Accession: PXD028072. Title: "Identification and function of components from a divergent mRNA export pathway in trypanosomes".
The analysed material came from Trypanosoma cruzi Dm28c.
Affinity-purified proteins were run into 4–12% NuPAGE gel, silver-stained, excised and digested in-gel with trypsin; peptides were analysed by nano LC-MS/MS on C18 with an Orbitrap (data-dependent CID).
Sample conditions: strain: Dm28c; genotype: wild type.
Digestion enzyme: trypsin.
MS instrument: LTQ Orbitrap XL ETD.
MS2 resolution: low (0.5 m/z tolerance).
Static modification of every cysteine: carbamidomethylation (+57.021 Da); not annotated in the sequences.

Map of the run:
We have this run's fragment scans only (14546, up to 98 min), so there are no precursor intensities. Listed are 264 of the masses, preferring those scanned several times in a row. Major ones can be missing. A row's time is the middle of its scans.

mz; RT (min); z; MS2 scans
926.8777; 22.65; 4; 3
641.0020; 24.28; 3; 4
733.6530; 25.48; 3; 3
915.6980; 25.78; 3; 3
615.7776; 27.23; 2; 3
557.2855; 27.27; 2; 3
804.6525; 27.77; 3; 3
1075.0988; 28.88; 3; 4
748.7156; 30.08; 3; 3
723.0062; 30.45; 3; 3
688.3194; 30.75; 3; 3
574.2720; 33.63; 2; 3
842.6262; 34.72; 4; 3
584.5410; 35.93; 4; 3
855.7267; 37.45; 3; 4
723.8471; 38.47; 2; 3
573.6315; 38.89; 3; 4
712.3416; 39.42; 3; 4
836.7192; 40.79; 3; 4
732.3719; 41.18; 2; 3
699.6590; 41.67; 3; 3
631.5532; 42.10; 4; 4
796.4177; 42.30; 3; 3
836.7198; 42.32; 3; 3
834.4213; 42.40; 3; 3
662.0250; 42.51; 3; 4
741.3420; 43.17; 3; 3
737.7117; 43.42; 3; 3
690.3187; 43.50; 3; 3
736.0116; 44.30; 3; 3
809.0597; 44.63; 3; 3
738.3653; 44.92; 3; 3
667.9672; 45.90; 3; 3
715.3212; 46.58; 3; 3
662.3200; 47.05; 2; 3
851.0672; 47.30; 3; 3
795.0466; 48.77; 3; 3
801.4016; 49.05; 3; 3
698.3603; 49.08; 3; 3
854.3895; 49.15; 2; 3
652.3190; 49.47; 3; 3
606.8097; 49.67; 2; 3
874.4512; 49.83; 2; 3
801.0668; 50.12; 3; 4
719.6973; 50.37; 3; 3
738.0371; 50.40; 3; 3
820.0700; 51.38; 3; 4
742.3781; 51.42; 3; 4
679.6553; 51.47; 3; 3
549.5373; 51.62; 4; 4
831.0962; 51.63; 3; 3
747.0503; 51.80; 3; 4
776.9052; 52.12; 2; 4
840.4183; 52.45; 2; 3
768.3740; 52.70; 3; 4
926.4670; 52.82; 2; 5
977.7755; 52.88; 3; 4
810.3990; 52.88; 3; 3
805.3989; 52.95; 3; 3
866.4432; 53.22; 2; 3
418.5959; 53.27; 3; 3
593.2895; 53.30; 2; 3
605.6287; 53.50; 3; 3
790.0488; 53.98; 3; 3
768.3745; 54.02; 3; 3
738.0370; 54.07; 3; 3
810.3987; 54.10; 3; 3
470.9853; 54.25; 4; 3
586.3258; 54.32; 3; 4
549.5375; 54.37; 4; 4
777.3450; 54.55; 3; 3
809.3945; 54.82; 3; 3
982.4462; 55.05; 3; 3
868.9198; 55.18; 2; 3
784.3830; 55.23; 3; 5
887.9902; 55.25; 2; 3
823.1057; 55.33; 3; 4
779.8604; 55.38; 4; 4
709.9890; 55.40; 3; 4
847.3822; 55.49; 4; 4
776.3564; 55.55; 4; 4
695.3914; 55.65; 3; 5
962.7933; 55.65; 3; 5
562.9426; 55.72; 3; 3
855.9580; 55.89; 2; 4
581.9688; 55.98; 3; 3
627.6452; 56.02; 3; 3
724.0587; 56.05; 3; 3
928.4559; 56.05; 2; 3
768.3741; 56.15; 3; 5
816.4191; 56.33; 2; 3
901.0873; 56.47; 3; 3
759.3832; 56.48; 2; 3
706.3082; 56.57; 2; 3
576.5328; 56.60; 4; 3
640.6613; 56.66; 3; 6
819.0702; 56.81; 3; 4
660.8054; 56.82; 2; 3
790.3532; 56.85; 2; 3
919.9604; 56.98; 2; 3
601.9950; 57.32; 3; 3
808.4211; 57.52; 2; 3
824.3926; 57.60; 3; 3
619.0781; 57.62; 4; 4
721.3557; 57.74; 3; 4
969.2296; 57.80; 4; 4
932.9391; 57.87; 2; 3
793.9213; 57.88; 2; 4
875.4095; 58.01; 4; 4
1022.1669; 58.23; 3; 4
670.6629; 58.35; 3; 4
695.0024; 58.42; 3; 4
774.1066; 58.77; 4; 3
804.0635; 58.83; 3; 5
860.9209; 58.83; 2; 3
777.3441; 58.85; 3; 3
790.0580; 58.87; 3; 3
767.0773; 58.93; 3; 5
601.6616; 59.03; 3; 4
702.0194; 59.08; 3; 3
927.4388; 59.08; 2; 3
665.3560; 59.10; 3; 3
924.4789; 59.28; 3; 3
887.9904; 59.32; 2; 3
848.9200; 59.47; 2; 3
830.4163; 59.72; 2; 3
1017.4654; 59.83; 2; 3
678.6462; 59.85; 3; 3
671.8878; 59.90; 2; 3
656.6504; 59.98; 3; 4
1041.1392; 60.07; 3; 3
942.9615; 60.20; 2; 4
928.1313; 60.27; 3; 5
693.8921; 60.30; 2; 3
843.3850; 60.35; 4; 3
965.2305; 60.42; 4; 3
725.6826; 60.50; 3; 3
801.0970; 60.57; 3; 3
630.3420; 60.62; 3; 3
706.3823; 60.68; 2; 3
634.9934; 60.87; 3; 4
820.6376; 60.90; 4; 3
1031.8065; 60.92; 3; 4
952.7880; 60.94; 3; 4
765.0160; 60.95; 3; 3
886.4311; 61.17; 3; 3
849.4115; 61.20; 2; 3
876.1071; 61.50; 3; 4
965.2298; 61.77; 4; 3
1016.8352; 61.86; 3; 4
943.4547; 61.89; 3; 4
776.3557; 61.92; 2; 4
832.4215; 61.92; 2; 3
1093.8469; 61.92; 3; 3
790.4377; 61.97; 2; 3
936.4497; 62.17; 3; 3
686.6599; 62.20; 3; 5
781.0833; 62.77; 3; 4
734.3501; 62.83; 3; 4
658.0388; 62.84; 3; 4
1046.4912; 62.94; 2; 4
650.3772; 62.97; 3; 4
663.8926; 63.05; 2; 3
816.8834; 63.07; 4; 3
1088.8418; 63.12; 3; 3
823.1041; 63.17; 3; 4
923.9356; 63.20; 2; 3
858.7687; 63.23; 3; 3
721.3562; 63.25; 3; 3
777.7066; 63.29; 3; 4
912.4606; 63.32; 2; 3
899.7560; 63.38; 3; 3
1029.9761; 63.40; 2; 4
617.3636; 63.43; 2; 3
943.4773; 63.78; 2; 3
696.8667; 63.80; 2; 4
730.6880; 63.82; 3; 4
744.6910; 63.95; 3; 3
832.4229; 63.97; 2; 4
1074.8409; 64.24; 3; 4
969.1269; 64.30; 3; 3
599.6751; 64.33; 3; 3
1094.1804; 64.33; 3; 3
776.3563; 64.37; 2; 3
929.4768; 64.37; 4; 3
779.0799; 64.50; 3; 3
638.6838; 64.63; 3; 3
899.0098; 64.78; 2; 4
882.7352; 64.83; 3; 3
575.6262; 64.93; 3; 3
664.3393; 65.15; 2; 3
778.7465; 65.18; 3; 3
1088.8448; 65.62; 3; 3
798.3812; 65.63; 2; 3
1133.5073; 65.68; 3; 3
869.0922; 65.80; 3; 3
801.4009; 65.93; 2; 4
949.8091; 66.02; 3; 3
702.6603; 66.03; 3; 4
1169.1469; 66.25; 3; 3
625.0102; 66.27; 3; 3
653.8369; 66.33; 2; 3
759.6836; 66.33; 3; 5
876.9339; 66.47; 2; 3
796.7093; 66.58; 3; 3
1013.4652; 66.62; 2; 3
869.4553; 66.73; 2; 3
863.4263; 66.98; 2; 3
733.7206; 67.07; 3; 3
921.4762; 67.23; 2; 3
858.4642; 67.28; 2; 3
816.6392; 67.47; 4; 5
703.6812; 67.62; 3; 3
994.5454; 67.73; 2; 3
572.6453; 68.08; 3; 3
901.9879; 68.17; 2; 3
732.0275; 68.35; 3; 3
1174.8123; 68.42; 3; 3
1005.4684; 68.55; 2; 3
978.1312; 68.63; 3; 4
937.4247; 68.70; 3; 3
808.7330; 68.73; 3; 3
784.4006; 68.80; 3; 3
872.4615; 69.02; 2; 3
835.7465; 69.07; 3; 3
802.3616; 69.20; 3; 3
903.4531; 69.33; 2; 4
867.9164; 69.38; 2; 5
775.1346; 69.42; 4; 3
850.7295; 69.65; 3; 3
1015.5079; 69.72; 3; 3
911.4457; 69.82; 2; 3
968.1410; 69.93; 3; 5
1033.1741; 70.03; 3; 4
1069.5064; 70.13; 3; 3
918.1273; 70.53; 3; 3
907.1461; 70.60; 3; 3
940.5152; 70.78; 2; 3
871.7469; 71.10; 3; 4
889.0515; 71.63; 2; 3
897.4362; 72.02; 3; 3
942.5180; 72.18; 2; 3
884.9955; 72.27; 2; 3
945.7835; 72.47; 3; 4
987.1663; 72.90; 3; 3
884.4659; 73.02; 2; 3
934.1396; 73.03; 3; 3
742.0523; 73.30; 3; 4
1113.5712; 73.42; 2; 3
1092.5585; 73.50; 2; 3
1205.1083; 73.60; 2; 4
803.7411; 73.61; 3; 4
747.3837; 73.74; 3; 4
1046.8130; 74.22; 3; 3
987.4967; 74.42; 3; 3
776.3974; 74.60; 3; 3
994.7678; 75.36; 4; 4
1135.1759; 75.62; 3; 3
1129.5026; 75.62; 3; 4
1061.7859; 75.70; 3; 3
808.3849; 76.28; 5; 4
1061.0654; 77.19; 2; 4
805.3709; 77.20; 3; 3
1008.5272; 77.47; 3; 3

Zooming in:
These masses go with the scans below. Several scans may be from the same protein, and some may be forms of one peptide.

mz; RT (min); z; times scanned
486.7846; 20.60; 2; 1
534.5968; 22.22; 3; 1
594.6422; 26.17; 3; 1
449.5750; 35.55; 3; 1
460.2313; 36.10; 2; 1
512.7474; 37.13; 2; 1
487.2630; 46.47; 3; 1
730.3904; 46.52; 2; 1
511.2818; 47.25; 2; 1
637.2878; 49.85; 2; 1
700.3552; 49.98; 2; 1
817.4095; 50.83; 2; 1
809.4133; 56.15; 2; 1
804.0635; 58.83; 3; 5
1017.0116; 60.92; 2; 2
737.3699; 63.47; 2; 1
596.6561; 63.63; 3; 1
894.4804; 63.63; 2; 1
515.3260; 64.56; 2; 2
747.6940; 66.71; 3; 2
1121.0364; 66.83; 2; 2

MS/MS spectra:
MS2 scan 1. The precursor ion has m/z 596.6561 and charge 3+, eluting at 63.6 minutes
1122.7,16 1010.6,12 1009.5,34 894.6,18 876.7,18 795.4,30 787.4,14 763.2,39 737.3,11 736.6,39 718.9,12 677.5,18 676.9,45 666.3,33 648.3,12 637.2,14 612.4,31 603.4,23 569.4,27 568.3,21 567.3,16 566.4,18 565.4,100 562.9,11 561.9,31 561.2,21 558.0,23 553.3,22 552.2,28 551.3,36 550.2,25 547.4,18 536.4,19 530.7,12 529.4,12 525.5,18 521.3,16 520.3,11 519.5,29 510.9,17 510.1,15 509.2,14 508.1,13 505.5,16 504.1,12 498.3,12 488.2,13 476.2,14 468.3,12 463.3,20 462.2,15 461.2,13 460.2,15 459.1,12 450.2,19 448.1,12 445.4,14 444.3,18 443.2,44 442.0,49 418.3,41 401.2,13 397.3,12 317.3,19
Ion assignments: y(3) +AAR 317.3; y(4) +T 418.3; y(5) +F 565.4; y(6) +T 666.3; b(8) 795.4; b(10) +VD 1009.5; b(10) 2+ 505.5; b(11) +L 1122.7; b(11) 2+ 561.9; b(12) 2+ +T 612.4; b(14) 2+ +FT 736.6; y(4)-NH3 401.2; b(13)-H2O 2+ 676.9; b(15)-H2O 2+ 763.2; b(9) 2+ or y(8) 2+ 448.1; b(9) or y(8) 894.6; y(5) iso1 566.4; b(10) iso1 1010.6
First choice: VPTPDVSVVDLTFTAAR, secure

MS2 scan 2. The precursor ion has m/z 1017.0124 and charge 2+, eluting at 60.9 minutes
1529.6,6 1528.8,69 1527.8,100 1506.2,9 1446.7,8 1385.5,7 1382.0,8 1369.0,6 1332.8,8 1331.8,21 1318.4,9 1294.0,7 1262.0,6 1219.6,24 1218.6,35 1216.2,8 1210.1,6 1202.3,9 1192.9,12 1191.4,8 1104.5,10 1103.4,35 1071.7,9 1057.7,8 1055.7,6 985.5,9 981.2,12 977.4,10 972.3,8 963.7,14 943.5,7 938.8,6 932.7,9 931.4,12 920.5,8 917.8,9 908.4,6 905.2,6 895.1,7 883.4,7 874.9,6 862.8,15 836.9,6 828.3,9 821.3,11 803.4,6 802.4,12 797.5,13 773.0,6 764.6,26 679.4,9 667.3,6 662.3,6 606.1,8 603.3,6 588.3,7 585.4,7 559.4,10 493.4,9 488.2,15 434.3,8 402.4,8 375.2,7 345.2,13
Ion assignments: y(3) +VAR 345.2; y(5) +DV 559.4; y(7) +NE 802.4; y(8) +E 931.4; y(10) +TA 1103.4; y(11) +D 1218.6; y(12) +I 1331.8; y(14) +PV 1527.8; y(14) 2+ 764.6; b(6) 603.3; y(9)-NH3 985.5; b(4)-H2O 375.2; b(5)-H2O 488.2; b(6)-H2O 585.4; b(8)-H2O 797.5; a(14) 1446.7; y(7) iso1 803.4; y(10) iso1 1104.5; y(11) iso1 1219.6; y(12) iso1 1332.8; y(14) iso1 1528.8
First choice: GTSFLPVIDTAENEDVVAR, secure

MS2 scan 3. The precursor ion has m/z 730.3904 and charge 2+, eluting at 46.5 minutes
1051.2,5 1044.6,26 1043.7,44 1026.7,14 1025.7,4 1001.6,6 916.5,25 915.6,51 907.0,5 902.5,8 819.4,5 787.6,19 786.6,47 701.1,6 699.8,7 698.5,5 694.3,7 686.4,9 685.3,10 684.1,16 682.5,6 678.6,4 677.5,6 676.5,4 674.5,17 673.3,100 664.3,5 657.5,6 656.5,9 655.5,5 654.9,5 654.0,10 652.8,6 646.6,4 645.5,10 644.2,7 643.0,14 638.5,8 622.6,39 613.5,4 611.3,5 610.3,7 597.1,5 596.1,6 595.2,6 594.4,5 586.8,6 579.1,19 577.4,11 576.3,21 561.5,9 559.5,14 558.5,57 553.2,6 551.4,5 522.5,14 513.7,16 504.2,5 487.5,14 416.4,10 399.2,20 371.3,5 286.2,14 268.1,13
Ion assignments: y(3) +LKR 416.4; y(4) +A 487.5; y(5) +A 558.5; y(7) +ID 786.6; y(8) +E 915.6; y(9) +Q 1043.7; y(9) 2+ 522.5; y(10) 2+ +I 579.1; y(11) 2+ +S 622.6; b(8) 902.5; b(10) +AA 1044.6; y(6)-H2O 655.5; y(9)-H2O 1025.7; b(3)-H2O 286.2; b(4)-H2O 399.2; y(6)-NH3 or b(6)-H2O 656.5; y(12) 2+ or y(6) 673.3; y(9)-NH3 or b(10)-H2O 1026.7; y(5) iso1 559.5; y(7) iso1 787.6; y(8) iso1 916.5
First choice: DTSIQEIDAALKR, secure

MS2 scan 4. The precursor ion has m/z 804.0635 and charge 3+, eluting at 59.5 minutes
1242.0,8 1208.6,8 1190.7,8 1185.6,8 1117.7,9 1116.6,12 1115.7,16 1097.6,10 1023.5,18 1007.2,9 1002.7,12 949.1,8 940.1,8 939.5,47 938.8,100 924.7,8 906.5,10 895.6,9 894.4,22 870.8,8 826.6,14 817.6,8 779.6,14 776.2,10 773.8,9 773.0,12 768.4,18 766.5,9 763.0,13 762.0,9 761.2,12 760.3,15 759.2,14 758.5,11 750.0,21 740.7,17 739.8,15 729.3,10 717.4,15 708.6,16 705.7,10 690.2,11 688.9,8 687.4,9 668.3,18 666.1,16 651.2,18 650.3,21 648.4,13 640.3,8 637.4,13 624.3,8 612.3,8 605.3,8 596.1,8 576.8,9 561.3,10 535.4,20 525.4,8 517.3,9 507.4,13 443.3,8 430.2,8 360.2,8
Ion assignments: no assignments
First choice: unassigned

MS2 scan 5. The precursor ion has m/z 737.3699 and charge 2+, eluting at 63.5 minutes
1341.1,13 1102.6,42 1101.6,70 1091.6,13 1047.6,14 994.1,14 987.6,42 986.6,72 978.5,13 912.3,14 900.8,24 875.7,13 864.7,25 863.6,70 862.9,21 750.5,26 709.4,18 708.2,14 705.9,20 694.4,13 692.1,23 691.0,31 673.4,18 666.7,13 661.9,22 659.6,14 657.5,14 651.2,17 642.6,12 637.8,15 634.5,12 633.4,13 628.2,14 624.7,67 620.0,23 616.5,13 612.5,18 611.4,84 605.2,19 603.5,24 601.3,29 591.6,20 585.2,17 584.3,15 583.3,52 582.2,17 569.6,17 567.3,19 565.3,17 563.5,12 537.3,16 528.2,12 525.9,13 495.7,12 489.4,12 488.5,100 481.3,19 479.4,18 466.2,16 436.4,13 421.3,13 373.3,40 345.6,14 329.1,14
Ion assignments: y(3) +VVR 373.3; y(4) +D 488.5; y(5) +D 603.5; y(6) +F 750.5; y(7) +I 863.6; y(8) +D 978.5; y(9) +L 1091.6; y(10) 2+ +R 624.7; b(5) 611.4; b(8) +IFD 986.6; b(9) +D 1101.6; b(4)-NH3 479.4; y(4) iso1 489.4; b(5) iso1 612.5; y(7) iso1 864.7; b(8) iso1 987.6; b(9) iso1 1102.6
First choice: (-17.03)-QDRLDIFDDVVR, secure

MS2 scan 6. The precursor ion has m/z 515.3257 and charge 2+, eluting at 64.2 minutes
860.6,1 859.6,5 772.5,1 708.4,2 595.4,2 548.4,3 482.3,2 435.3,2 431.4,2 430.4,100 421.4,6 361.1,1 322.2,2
Ion assignments: no assignments
First choice: unknown

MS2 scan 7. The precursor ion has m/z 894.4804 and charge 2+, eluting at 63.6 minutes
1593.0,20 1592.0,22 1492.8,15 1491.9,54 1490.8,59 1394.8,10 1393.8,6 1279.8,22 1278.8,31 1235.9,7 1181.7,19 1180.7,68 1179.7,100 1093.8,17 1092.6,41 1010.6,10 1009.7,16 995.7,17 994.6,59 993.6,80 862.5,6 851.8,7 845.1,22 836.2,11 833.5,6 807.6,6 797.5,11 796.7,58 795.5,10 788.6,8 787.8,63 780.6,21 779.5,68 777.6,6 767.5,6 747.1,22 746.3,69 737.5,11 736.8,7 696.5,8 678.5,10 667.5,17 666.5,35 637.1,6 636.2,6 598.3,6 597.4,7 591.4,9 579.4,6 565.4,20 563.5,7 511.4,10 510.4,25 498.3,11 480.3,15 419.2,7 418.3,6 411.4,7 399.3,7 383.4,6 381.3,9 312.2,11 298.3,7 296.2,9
Same neutral mass as scan 1, in a different charge state and at about the same time. Shared peaks include that scan's b(8), b(10), y(4), y(5) and y(6).
Ion assignments: y(4) 418.3; y(5) +F 565.4; y(6) +T 666.5; y(7) +L 779.5; y(9) +VD 993.6; y(10) +V 1092.6; y(11) +S 1179.7; y(12) +V 1278.8; y(13) +D 1393.8; y(14) +P 1490.8; y(14) 2+ 746.3; y(15) +T 1592.0; y(15) 2+ 796.7; y(16) 2+ +P 845.1; b(3) +VPT 298.3; b(5) +PD 510.4; b(7) +VS 696.5; b(8) +V 795.5; b(10) +VD 1009.7; y(15)-H2O 2+ 787.8; y(16)-H2O 2+ 836.2; b(6)-H2O 591.4; b(7)-H2O 678.5; b(8)-H2O 777.6; a(8) 767.5; b(5) iso1 511.4; y(6) iso1 667.5; y(7) iso1 780.6; y(9) iso1 994.6; b(10) iso1 1010.6; y(10) iso1 1093.8; y(11) iso1 1180.7; y(12) iso1 1279.8; y(14) iso1 1491.9; y(15) iso1 1593.0
First choice: VPTPDVSVVDLTFTAAR, secure

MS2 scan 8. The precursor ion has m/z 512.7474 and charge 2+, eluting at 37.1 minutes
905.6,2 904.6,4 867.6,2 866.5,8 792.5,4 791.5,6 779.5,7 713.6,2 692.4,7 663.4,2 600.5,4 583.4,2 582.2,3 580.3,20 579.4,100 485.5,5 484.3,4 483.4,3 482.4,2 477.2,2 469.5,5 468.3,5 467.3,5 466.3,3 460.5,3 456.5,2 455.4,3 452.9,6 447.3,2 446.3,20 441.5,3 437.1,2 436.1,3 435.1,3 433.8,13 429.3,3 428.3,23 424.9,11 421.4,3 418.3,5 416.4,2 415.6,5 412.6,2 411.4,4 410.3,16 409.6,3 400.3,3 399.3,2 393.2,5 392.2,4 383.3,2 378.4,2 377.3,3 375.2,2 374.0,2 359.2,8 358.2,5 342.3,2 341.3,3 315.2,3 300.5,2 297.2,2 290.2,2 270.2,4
Ion assignments: y(3) +FCR 482.4; y(4) +P 579.4; y(5) +L 692.4; y(6) +S 779.5; y(7) +S 866.5; y(7) 2+ 433.8; b(5) 446.3; y(7)-H2O 2+ 424.9; b(4)-H2O 315.2; b(5)-H2O 428.3; b(5)-H2O iso1 429.3; b(5) iso1 447.3; y(4) iso1 580.3; y(7) iso1 867.6
First choice: SASSLPFCR, secure

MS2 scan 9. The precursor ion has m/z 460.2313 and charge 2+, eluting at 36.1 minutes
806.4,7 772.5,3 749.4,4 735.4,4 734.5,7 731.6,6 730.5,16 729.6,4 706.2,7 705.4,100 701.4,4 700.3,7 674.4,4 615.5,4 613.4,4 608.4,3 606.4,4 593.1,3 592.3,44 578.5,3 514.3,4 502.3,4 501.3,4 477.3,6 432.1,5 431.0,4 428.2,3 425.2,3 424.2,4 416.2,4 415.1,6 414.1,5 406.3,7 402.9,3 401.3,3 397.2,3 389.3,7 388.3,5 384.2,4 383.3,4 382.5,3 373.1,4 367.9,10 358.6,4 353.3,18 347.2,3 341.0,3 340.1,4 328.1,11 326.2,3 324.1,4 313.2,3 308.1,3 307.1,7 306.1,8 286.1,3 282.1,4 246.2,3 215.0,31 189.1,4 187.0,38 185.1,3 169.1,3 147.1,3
Ion assignments: y(1) +K 147.1; y(3) +VC 406.3; y(4) +A 477.3; y(5) +D 592.3; y(6) +I 705.4; y(6) 2+ 353.3; b(2) +DV 215.0; b(3) +I 328.1; b(5) +DA 514.3; b(6) +V 613.4; a(2) 187.0; y(5) iso1 593.1; y(6) iso1 706.2
First choice: DVIDAVCK, secure

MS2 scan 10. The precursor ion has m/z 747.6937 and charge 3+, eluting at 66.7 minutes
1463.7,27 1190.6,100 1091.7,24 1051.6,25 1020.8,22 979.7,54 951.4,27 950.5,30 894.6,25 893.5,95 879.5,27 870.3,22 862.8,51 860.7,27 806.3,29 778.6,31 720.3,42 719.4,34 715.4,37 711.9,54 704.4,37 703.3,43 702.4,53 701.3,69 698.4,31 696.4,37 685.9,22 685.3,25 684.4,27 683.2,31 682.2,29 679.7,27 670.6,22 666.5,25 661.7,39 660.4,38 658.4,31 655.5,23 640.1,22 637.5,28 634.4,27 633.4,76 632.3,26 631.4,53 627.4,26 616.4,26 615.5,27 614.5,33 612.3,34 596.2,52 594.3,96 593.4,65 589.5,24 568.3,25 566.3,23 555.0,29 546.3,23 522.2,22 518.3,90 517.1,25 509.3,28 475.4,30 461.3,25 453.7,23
Ion assignments: y(4) 518.3; y(5) +I 631.4; y(6) +F 778.6; y(7) +D 893.5; y(9) +SA 1051.6; y(17) 2+ 979.7; b(7) 720.3; b(10) +EEL 1091.7; b(10) 2+ 546.3; b(11) +V 1190.6; b(11) 2+ 596.2; b(14) +SAD 1463.7; b(15) 2+ +F 806.3; b(16) 2+ +I 862.8; a(9) 950.5; y(7) iso1 894.6
First choice: GILGYTDEELVSADFINDNR, secure

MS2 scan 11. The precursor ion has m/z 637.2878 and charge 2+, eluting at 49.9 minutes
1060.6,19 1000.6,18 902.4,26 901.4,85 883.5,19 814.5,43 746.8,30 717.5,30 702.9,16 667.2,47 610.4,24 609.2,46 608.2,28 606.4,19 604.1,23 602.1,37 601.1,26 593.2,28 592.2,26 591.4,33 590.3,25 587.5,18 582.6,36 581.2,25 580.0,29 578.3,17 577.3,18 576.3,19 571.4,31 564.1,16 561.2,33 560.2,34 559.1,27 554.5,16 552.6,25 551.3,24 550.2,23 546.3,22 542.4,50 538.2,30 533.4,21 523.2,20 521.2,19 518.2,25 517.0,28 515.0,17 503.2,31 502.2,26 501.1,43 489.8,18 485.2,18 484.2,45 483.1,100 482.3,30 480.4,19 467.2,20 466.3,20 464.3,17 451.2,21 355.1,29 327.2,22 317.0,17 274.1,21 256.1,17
Ion assignments: y(3) +FER 451.2; y(5) +SE 667.2; y(6) +F 814.5; y(7) +S 901.4; y(8) +V 1000.6; y(8) 2+ 501.1; y(9) 2+ +T 551.3; b(3) +DGT 274.1; b(3)-H2O 256.1; b(4)-H2O 355.1; y(4) or y(10) 2+ 580.0; y(7) iso1 902.4
First choice: DGTVSFSEFER, secure

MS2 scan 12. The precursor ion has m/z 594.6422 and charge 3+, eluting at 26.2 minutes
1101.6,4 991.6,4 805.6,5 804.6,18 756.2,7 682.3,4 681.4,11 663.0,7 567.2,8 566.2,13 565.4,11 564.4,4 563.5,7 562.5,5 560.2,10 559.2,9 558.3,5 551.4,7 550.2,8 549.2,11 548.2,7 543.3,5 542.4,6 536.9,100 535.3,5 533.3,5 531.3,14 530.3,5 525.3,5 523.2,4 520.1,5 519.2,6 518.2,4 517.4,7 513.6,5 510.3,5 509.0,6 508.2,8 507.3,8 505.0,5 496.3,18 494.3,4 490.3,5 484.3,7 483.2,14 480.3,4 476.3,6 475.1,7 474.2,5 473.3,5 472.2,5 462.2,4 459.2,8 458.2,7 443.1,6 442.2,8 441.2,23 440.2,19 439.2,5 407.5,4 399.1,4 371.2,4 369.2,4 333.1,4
Ion assignments: y(3) +GHR 369.2; y(4) +N 483.2; y(6) +VV 681.4; y(10) 2+ 563.5; y(12) 2+ +AK 663.0; b(5) 458.2; b(11) 1101.6; y(5)-NH3 565.4; b(5)-H2O 440.2; y(15) 3+ or b(16) 3+ 536.9; y(15) 2+ or b(16) 2+ 804.6; y(6) iso1 682.3
First choice: SSPSVAKDDTLVVNGHR, secure

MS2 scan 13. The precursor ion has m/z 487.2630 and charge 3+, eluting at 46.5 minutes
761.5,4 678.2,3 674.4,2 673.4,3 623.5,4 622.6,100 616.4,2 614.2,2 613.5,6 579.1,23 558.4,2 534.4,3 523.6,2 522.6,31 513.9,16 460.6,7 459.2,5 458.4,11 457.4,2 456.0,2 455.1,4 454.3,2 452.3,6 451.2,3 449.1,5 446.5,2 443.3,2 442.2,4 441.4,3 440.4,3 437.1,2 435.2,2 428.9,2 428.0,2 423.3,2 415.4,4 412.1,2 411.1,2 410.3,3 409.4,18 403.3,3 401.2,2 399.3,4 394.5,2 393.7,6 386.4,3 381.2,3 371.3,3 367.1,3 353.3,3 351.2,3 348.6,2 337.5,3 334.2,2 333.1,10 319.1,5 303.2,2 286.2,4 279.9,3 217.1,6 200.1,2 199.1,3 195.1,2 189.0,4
Same neutral mass as scan 3, at another charge and at about the same time. Shared peaks include that scan's y(5), y(9) 2+, y(10) 2+ and y(11) 2+.
Ion assignments: y(5) 558.4; y(6) +D 673.4; y(8) 2+ +EI 458.4; y(9) 2+ +Q 522.6; y(10) 2+ +I 579.1; y(11) 2+ +S 622.6; b(2) +DT 217.1; y(11)-H2O 3+ 409.4; b(10)-H2O 2+ or y(9)-NH3 2+ 513.9
First choice: DTSIQEIDAALKR, secure

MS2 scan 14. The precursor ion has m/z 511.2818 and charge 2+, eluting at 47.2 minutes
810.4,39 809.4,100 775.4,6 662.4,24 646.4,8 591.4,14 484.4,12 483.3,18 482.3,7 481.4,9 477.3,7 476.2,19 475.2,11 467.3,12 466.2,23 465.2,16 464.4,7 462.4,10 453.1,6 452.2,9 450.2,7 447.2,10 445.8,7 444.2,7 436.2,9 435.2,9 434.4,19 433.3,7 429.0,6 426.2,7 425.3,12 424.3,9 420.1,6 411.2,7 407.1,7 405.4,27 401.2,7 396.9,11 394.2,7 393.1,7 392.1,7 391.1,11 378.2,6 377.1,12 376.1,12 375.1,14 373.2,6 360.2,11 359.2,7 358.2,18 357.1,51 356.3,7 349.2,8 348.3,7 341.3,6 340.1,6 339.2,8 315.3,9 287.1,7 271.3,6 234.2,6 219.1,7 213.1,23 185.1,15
Ion assignments: y(2) +SK 234.2; y(3) +D 349.2; y(4) +L 462.4; y(5) +E 591.4; y(6) +A 662.4; y(7) +F 809.4; y(7) 2+ 405.4; b(2) +VL 213.1; b(3) +F 360.2; y(4)-H2O 444.2; a(2) 185.1; y(7) iso1 810.4
First choice: VLFAELDSK, secure

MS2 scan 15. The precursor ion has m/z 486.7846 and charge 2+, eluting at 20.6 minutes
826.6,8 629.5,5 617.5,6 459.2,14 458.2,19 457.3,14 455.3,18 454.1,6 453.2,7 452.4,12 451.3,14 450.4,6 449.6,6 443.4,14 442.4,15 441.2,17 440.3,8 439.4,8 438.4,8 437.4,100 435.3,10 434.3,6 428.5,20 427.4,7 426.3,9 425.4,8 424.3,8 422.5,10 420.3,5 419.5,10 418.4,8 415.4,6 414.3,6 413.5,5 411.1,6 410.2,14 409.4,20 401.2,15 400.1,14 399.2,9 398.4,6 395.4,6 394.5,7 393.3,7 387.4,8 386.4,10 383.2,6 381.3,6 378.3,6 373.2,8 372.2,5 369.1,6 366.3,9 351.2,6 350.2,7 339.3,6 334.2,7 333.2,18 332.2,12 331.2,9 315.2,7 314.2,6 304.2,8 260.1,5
Ion assignments: no assignments
First choice: unidentified

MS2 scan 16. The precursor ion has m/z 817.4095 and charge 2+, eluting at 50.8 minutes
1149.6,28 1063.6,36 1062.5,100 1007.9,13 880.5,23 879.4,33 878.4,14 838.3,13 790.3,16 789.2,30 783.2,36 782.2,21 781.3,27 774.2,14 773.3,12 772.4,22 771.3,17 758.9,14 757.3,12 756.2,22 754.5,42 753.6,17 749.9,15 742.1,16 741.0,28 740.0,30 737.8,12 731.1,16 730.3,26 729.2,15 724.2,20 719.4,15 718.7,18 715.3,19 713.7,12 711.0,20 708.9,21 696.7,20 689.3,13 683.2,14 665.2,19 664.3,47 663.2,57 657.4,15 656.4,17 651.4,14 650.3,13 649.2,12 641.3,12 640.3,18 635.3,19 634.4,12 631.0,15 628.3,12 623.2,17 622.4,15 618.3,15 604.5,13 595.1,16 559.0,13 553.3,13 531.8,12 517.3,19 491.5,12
Ion assignments: y(5) 622.4; y(9) 1062.5; y(10) +S 1149.6; b(6)-H2O 651.4; y(9) iso1 1063.6
First choice: IEELSPFPVAEM(+15.99)QK, probable

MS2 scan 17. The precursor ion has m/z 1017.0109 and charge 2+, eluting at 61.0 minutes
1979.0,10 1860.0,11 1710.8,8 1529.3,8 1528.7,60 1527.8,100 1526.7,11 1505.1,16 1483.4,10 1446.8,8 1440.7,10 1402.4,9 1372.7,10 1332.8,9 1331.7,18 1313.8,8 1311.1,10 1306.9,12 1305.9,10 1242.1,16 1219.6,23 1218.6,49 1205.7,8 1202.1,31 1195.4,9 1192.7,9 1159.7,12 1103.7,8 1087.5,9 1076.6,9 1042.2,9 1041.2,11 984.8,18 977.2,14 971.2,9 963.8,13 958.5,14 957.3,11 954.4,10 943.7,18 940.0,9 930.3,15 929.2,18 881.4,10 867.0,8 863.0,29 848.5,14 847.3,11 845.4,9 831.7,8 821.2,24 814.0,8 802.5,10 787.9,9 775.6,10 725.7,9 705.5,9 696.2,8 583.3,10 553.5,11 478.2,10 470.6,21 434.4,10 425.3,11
The same precursor as scan 2 and at about the same time. The peaks in common include that scan's y(7), y(10), y(11), y(12) and y(14).
Ion assignments: y(7) 802.5; y(10) +TAE 1103.7; y(11) +D 1218.6; y(12) +I 1331.7; y(14) +PV 1527.8; y(15) 2+ +L 821.2; a(5) 478.2; y(11) iso1 1219.6; y(12) iso1 1332.8; y(14) iso1 1528.7
First choice: GTSFLPVIDTAENEDVVAR, probable

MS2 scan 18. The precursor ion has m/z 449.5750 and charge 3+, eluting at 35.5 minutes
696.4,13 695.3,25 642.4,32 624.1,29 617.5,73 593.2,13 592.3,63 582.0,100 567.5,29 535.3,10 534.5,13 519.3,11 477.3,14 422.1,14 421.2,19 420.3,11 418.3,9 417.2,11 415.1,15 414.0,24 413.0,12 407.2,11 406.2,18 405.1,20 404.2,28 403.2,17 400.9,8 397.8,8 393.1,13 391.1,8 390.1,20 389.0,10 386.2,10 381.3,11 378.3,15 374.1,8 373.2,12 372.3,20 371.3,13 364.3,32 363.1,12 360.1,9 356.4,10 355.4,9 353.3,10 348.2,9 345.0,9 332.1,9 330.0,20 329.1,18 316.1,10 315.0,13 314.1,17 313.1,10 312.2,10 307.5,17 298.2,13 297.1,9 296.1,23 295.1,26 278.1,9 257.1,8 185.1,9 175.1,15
Compared with scan 9, this peptide measures about 427.26 Da heavier. The peaks in common include that scan's y(4), y(5) and y(6) 2+. Shifted by that mass: that scan's b(2) to 642.4 (b(6) here).
Ion assignments: y(4) 477.3; y(5) +D 592.3; y(6) 2+ +I 353.3; y(10) 2+ 582.0; y(11) 2+ +A 617.5; b(2) +IA 185.1; b(6) 642.4; b(7) 2+ +I 378.3; y(5) iso1 593.2
First choice: IASRDVIDAVCK, secure

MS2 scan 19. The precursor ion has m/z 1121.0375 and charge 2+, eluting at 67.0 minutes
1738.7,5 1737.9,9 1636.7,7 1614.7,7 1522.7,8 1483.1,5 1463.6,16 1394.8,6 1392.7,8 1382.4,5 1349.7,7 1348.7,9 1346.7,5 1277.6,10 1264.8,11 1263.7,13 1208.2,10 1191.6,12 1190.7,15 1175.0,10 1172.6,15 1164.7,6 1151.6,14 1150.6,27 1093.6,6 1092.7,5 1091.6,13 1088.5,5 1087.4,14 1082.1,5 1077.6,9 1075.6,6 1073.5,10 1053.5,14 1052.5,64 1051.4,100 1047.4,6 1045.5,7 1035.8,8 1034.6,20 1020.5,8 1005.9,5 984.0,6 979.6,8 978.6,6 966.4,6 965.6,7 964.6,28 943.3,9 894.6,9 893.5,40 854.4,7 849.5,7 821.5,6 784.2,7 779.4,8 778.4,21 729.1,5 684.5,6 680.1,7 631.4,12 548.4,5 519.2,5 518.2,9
Same neutral mass as scan 10, at another charge and at about the same time. Recurring here: scan 10's b(11), b(14), y(4), y(5), y(6), y(7), y(9) and y(17) 2+.
Ion assignments: y(4) 518.2; y(5) +I 631.4; y(6) +F 778.4; y(7) +D 893.5; y(8) +A 964.6; y(9) +S 1051.4; y(10) +V 1150.6; y(11) +L 1263.7; y(12) +E 1392.7; y(14) +DE 1636.7; y(15) +T 1737.9; y(17) 2+ +GY 979.6; b(8) 849.5; b(9) +E 978.6; b(10) +L 1091.6; b(11) +V 1190.7; b(12) +S 1277.6; b(13) +A 1348.7; b(14) +D 1463.6; y(9)-NH3 1034.6; b(10)-H2O 1073.5; b(11)-H2O 1172.6; a(8) 821.5; y(6) iso1 779.4; y(7) iso1 894.6; y(8) iso1 965.6; y(9) iso1 1052.5; y(10) iso1 1151.6; b(11) iso1 1191.6; y(11) iso1 1264.8; b(13) iso1 1349.7; y(15) iso1 1738.7
First choice: GILGYTDEELVSADFINDNR, secure

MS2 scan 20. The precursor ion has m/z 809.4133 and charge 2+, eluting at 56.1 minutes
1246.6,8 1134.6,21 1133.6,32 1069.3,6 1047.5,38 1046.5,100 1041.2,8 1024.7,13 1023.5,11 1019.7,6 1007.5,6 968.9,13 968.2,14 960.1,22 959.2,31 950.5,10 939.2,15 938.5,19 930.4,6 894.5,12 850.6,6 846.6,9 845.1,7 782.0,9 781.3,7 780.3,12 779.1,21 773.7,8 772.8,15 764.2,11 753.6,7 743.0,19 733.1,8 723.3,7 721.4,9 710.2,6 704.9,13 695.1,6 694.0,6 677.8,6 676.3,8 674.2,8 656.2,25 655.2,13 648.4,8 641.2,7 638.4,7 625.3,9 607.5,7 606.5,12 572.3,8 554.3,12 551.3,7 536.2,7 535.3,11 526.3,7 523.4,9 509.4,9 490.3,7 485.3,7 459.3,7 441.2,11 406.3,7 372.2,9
Compared with scan 16, the neutral mass is about 15.99 Da lighter. Shifted by that mass: that scan's y(5) to 606.5, y(9) to 1046.5, y(10) to 1133.6.
Ion assignments: y(3) +MQK 406.3; y(4) +E 535.3; y(5) +A 606.5; y(9) 1046.5; y(10) +S 1133.6; y(11) +L 1246.6; b(3) +IEE 372.2; b(4) +L 485.3; b(5) +S 572.3; b(5)-H2O 554.3; a(6) 641.2; y(9) iso1 1047.5; y(10) iso1 1134.6
First choice: IEELSPFPVAEMQK, secure

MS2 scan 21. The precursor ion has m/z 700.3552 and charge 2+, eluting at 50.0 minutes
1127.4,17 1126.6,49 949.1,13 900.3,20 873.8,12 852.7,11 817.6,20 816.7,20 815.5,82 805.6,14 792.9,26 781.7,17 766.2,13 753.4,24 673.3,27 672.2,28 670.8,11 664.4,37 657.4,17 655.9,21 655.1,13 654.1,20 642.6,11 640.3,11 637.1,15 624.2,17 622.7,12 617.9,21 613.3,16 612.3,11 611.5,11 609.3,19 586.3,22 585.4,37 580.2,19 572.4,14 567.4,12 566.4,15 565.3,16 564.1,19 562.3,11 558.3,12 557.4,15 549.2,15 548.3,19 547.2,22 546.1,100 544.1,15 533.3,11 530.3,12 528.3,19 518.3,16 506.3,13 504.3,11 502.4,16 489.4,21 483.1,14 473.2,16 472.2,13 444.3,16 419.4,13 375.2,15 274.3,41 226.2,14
Ion assignments: y(2) +VR 274.3; y(7) 815.5; y(9) 2+ +YL 546.1; b(4) 472.2; b(5) +L 585.4; b(10) 1126.6; b(6)-H2O 664.4; a(4) 444.3; a(5) 557.4; b(10) iso1 1127.4
First choice: PPNYLPMPTDVR, uncertain

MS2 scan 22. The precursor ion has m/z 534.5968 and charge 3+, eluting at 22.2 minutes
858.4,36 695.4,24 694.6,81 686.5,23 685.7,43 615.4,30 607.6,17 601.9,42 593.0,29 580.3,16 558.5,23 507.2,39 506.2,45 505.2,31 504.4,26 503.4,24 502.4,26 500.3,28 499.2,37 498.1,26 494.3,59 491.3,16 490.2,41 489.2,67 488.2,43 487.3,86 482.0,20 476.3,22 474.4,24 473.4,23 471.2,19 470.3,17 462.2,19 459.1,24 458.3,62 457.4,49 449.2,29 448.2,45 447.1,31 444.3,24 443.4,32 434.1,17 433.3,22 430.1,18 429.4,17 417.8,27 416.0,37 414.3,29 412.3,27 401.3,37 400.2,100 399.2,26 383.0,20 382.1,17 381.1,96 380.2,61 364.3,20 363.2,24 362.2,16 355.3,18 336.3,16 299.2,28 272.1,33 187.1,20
Ion assignments: y(2) +PR 272.1; y(4) +GA 400.2; y(5) +S 487.3; y(6) +Q 615.4; y(13) 2+ 694.6; b(7) 2+ 380.2; b(8) +V 858.4; b(9) 2+ +E 494.3; b(10) 2+ +Q 558.5; b(11) 2+ +S 601.9; y(5)-NH3 470.3; y(4) iso1 401.3
First choice: TLEKDDGVEQSGAPR, secure

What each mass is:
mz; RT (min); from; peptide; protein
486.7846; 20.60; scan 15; unassigned; -
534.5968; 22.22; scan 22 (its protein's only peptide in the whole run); TLEKDDGVEQSGAPR; Retrotransposon hot spot (RHS) protein, putative (Q4DL82) (rests on one peptide)
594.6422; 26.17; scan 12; SSPSVAKDDTLVVNGHR; Glyceraldehyde-3-phosphate dehydrogenase, glycosomal (P22513)
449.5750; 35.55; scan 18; IASRDVIDAVCK; 40S ribosomal protein S13 (V5BSE4)
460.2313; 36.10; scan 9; DVIDAVCK; 40S ribosomal protein S13 (V5BSE4)
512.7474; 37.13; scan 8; SASSLPFCR; 40S ribosomal protein S13 (V5BSE4)
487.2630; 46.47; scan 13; DTSIQEIDAALKR; Glyceraldehyde-3-phosphate dehydrogenase, glycosomal (P22513)
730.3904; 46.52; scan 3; DTSIQEIDAALKR; Glyceraldehyde-3-phosphate dehydrogenase, glycosomal (P22513)
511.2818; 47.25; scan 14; VLFAELDSK; EF-hand domain-containing protein (V5DJB6)
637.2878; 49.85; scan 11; DGTVSFSEFER; EF-hand domain-containing protein (V5DJB6)
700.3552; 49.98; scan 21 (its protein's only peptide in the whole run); PPNYLPMPTDVR (only a guess); DUF1479 domain protein (V5BM81), if the peptide is right (rests on one peptide)
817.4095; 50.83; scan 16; IEELSPFPVAEM(+15.99)QK; oxoglutarate dehydrogenase (succinyl-transferring) (V5BWU3)
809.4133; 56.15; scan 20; IEELSPFPVAEMQK; oxoglutarate dehydrogenase (succinyl-transferring) (V5BWU3)
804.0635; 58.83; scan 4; unassigned; -
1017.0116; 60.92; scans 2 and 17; GTSFLPVIDTAENEDVVAR; 2-oxoglutarate dehydrogenase subunit (V5BIL1)
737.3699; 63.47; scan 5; (-17.03)-QDRLDIFDDVVR; 2-oxoglutarate dehydrogenase subunit (V5BIL1)
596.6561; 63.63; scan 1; VPTPDVSVVDLTFTAAR; Glyceraldehyde-3-phosphate dehydrogenase, glycosomal (P22513)
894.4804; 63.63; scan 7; VPTPDVSVVDLTFTAAR; Glyceraldehyde-3-phosphate dehydrogenase, glycosomal (P22513)
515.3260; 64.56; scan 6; unassigned; -
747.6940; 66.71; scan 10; GILGYTDEELVSADFINDNR; Glyceraldehyde-3-phosphate dehydrogenase, glycosomal (P22513)
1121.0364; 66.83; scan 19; GILGYTDEELVSADFINDNR; Glyceraldehyde-3-phosphate dehydrogenase, glycosomal (P22513)

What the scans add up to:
- Scans 1, 3, 7, 10, 12, 13 and 19: 4 peptides of Glyceraldehyde-3-phosphate dehydrogenase, glycosomal (P22513). These scans cover residues 68-84, 250-279 and 287-306 of its 359 residues.
- Scans 2, 5 and 17: 2 peptides of 2-oxoglutarate dehydrogenase subunit (TCDM_07647, V5BIL1). These scans cover residues 222-233 and 858-876 of its 1007 residues.
- Scans 8, 9 and 18: 3 peptides of 40S ribosomal protein S13 (TCDM_13834, V5BSE4). These scans cover residues 12-20 and 28-39 of its 151 residues.
- Scans 11 and 14: 2 peptides of EF-hand domain-containing protein (TCDM_03738, V5DJB6). These scans cover residues 250-258 and 296-306 of its 645 residues.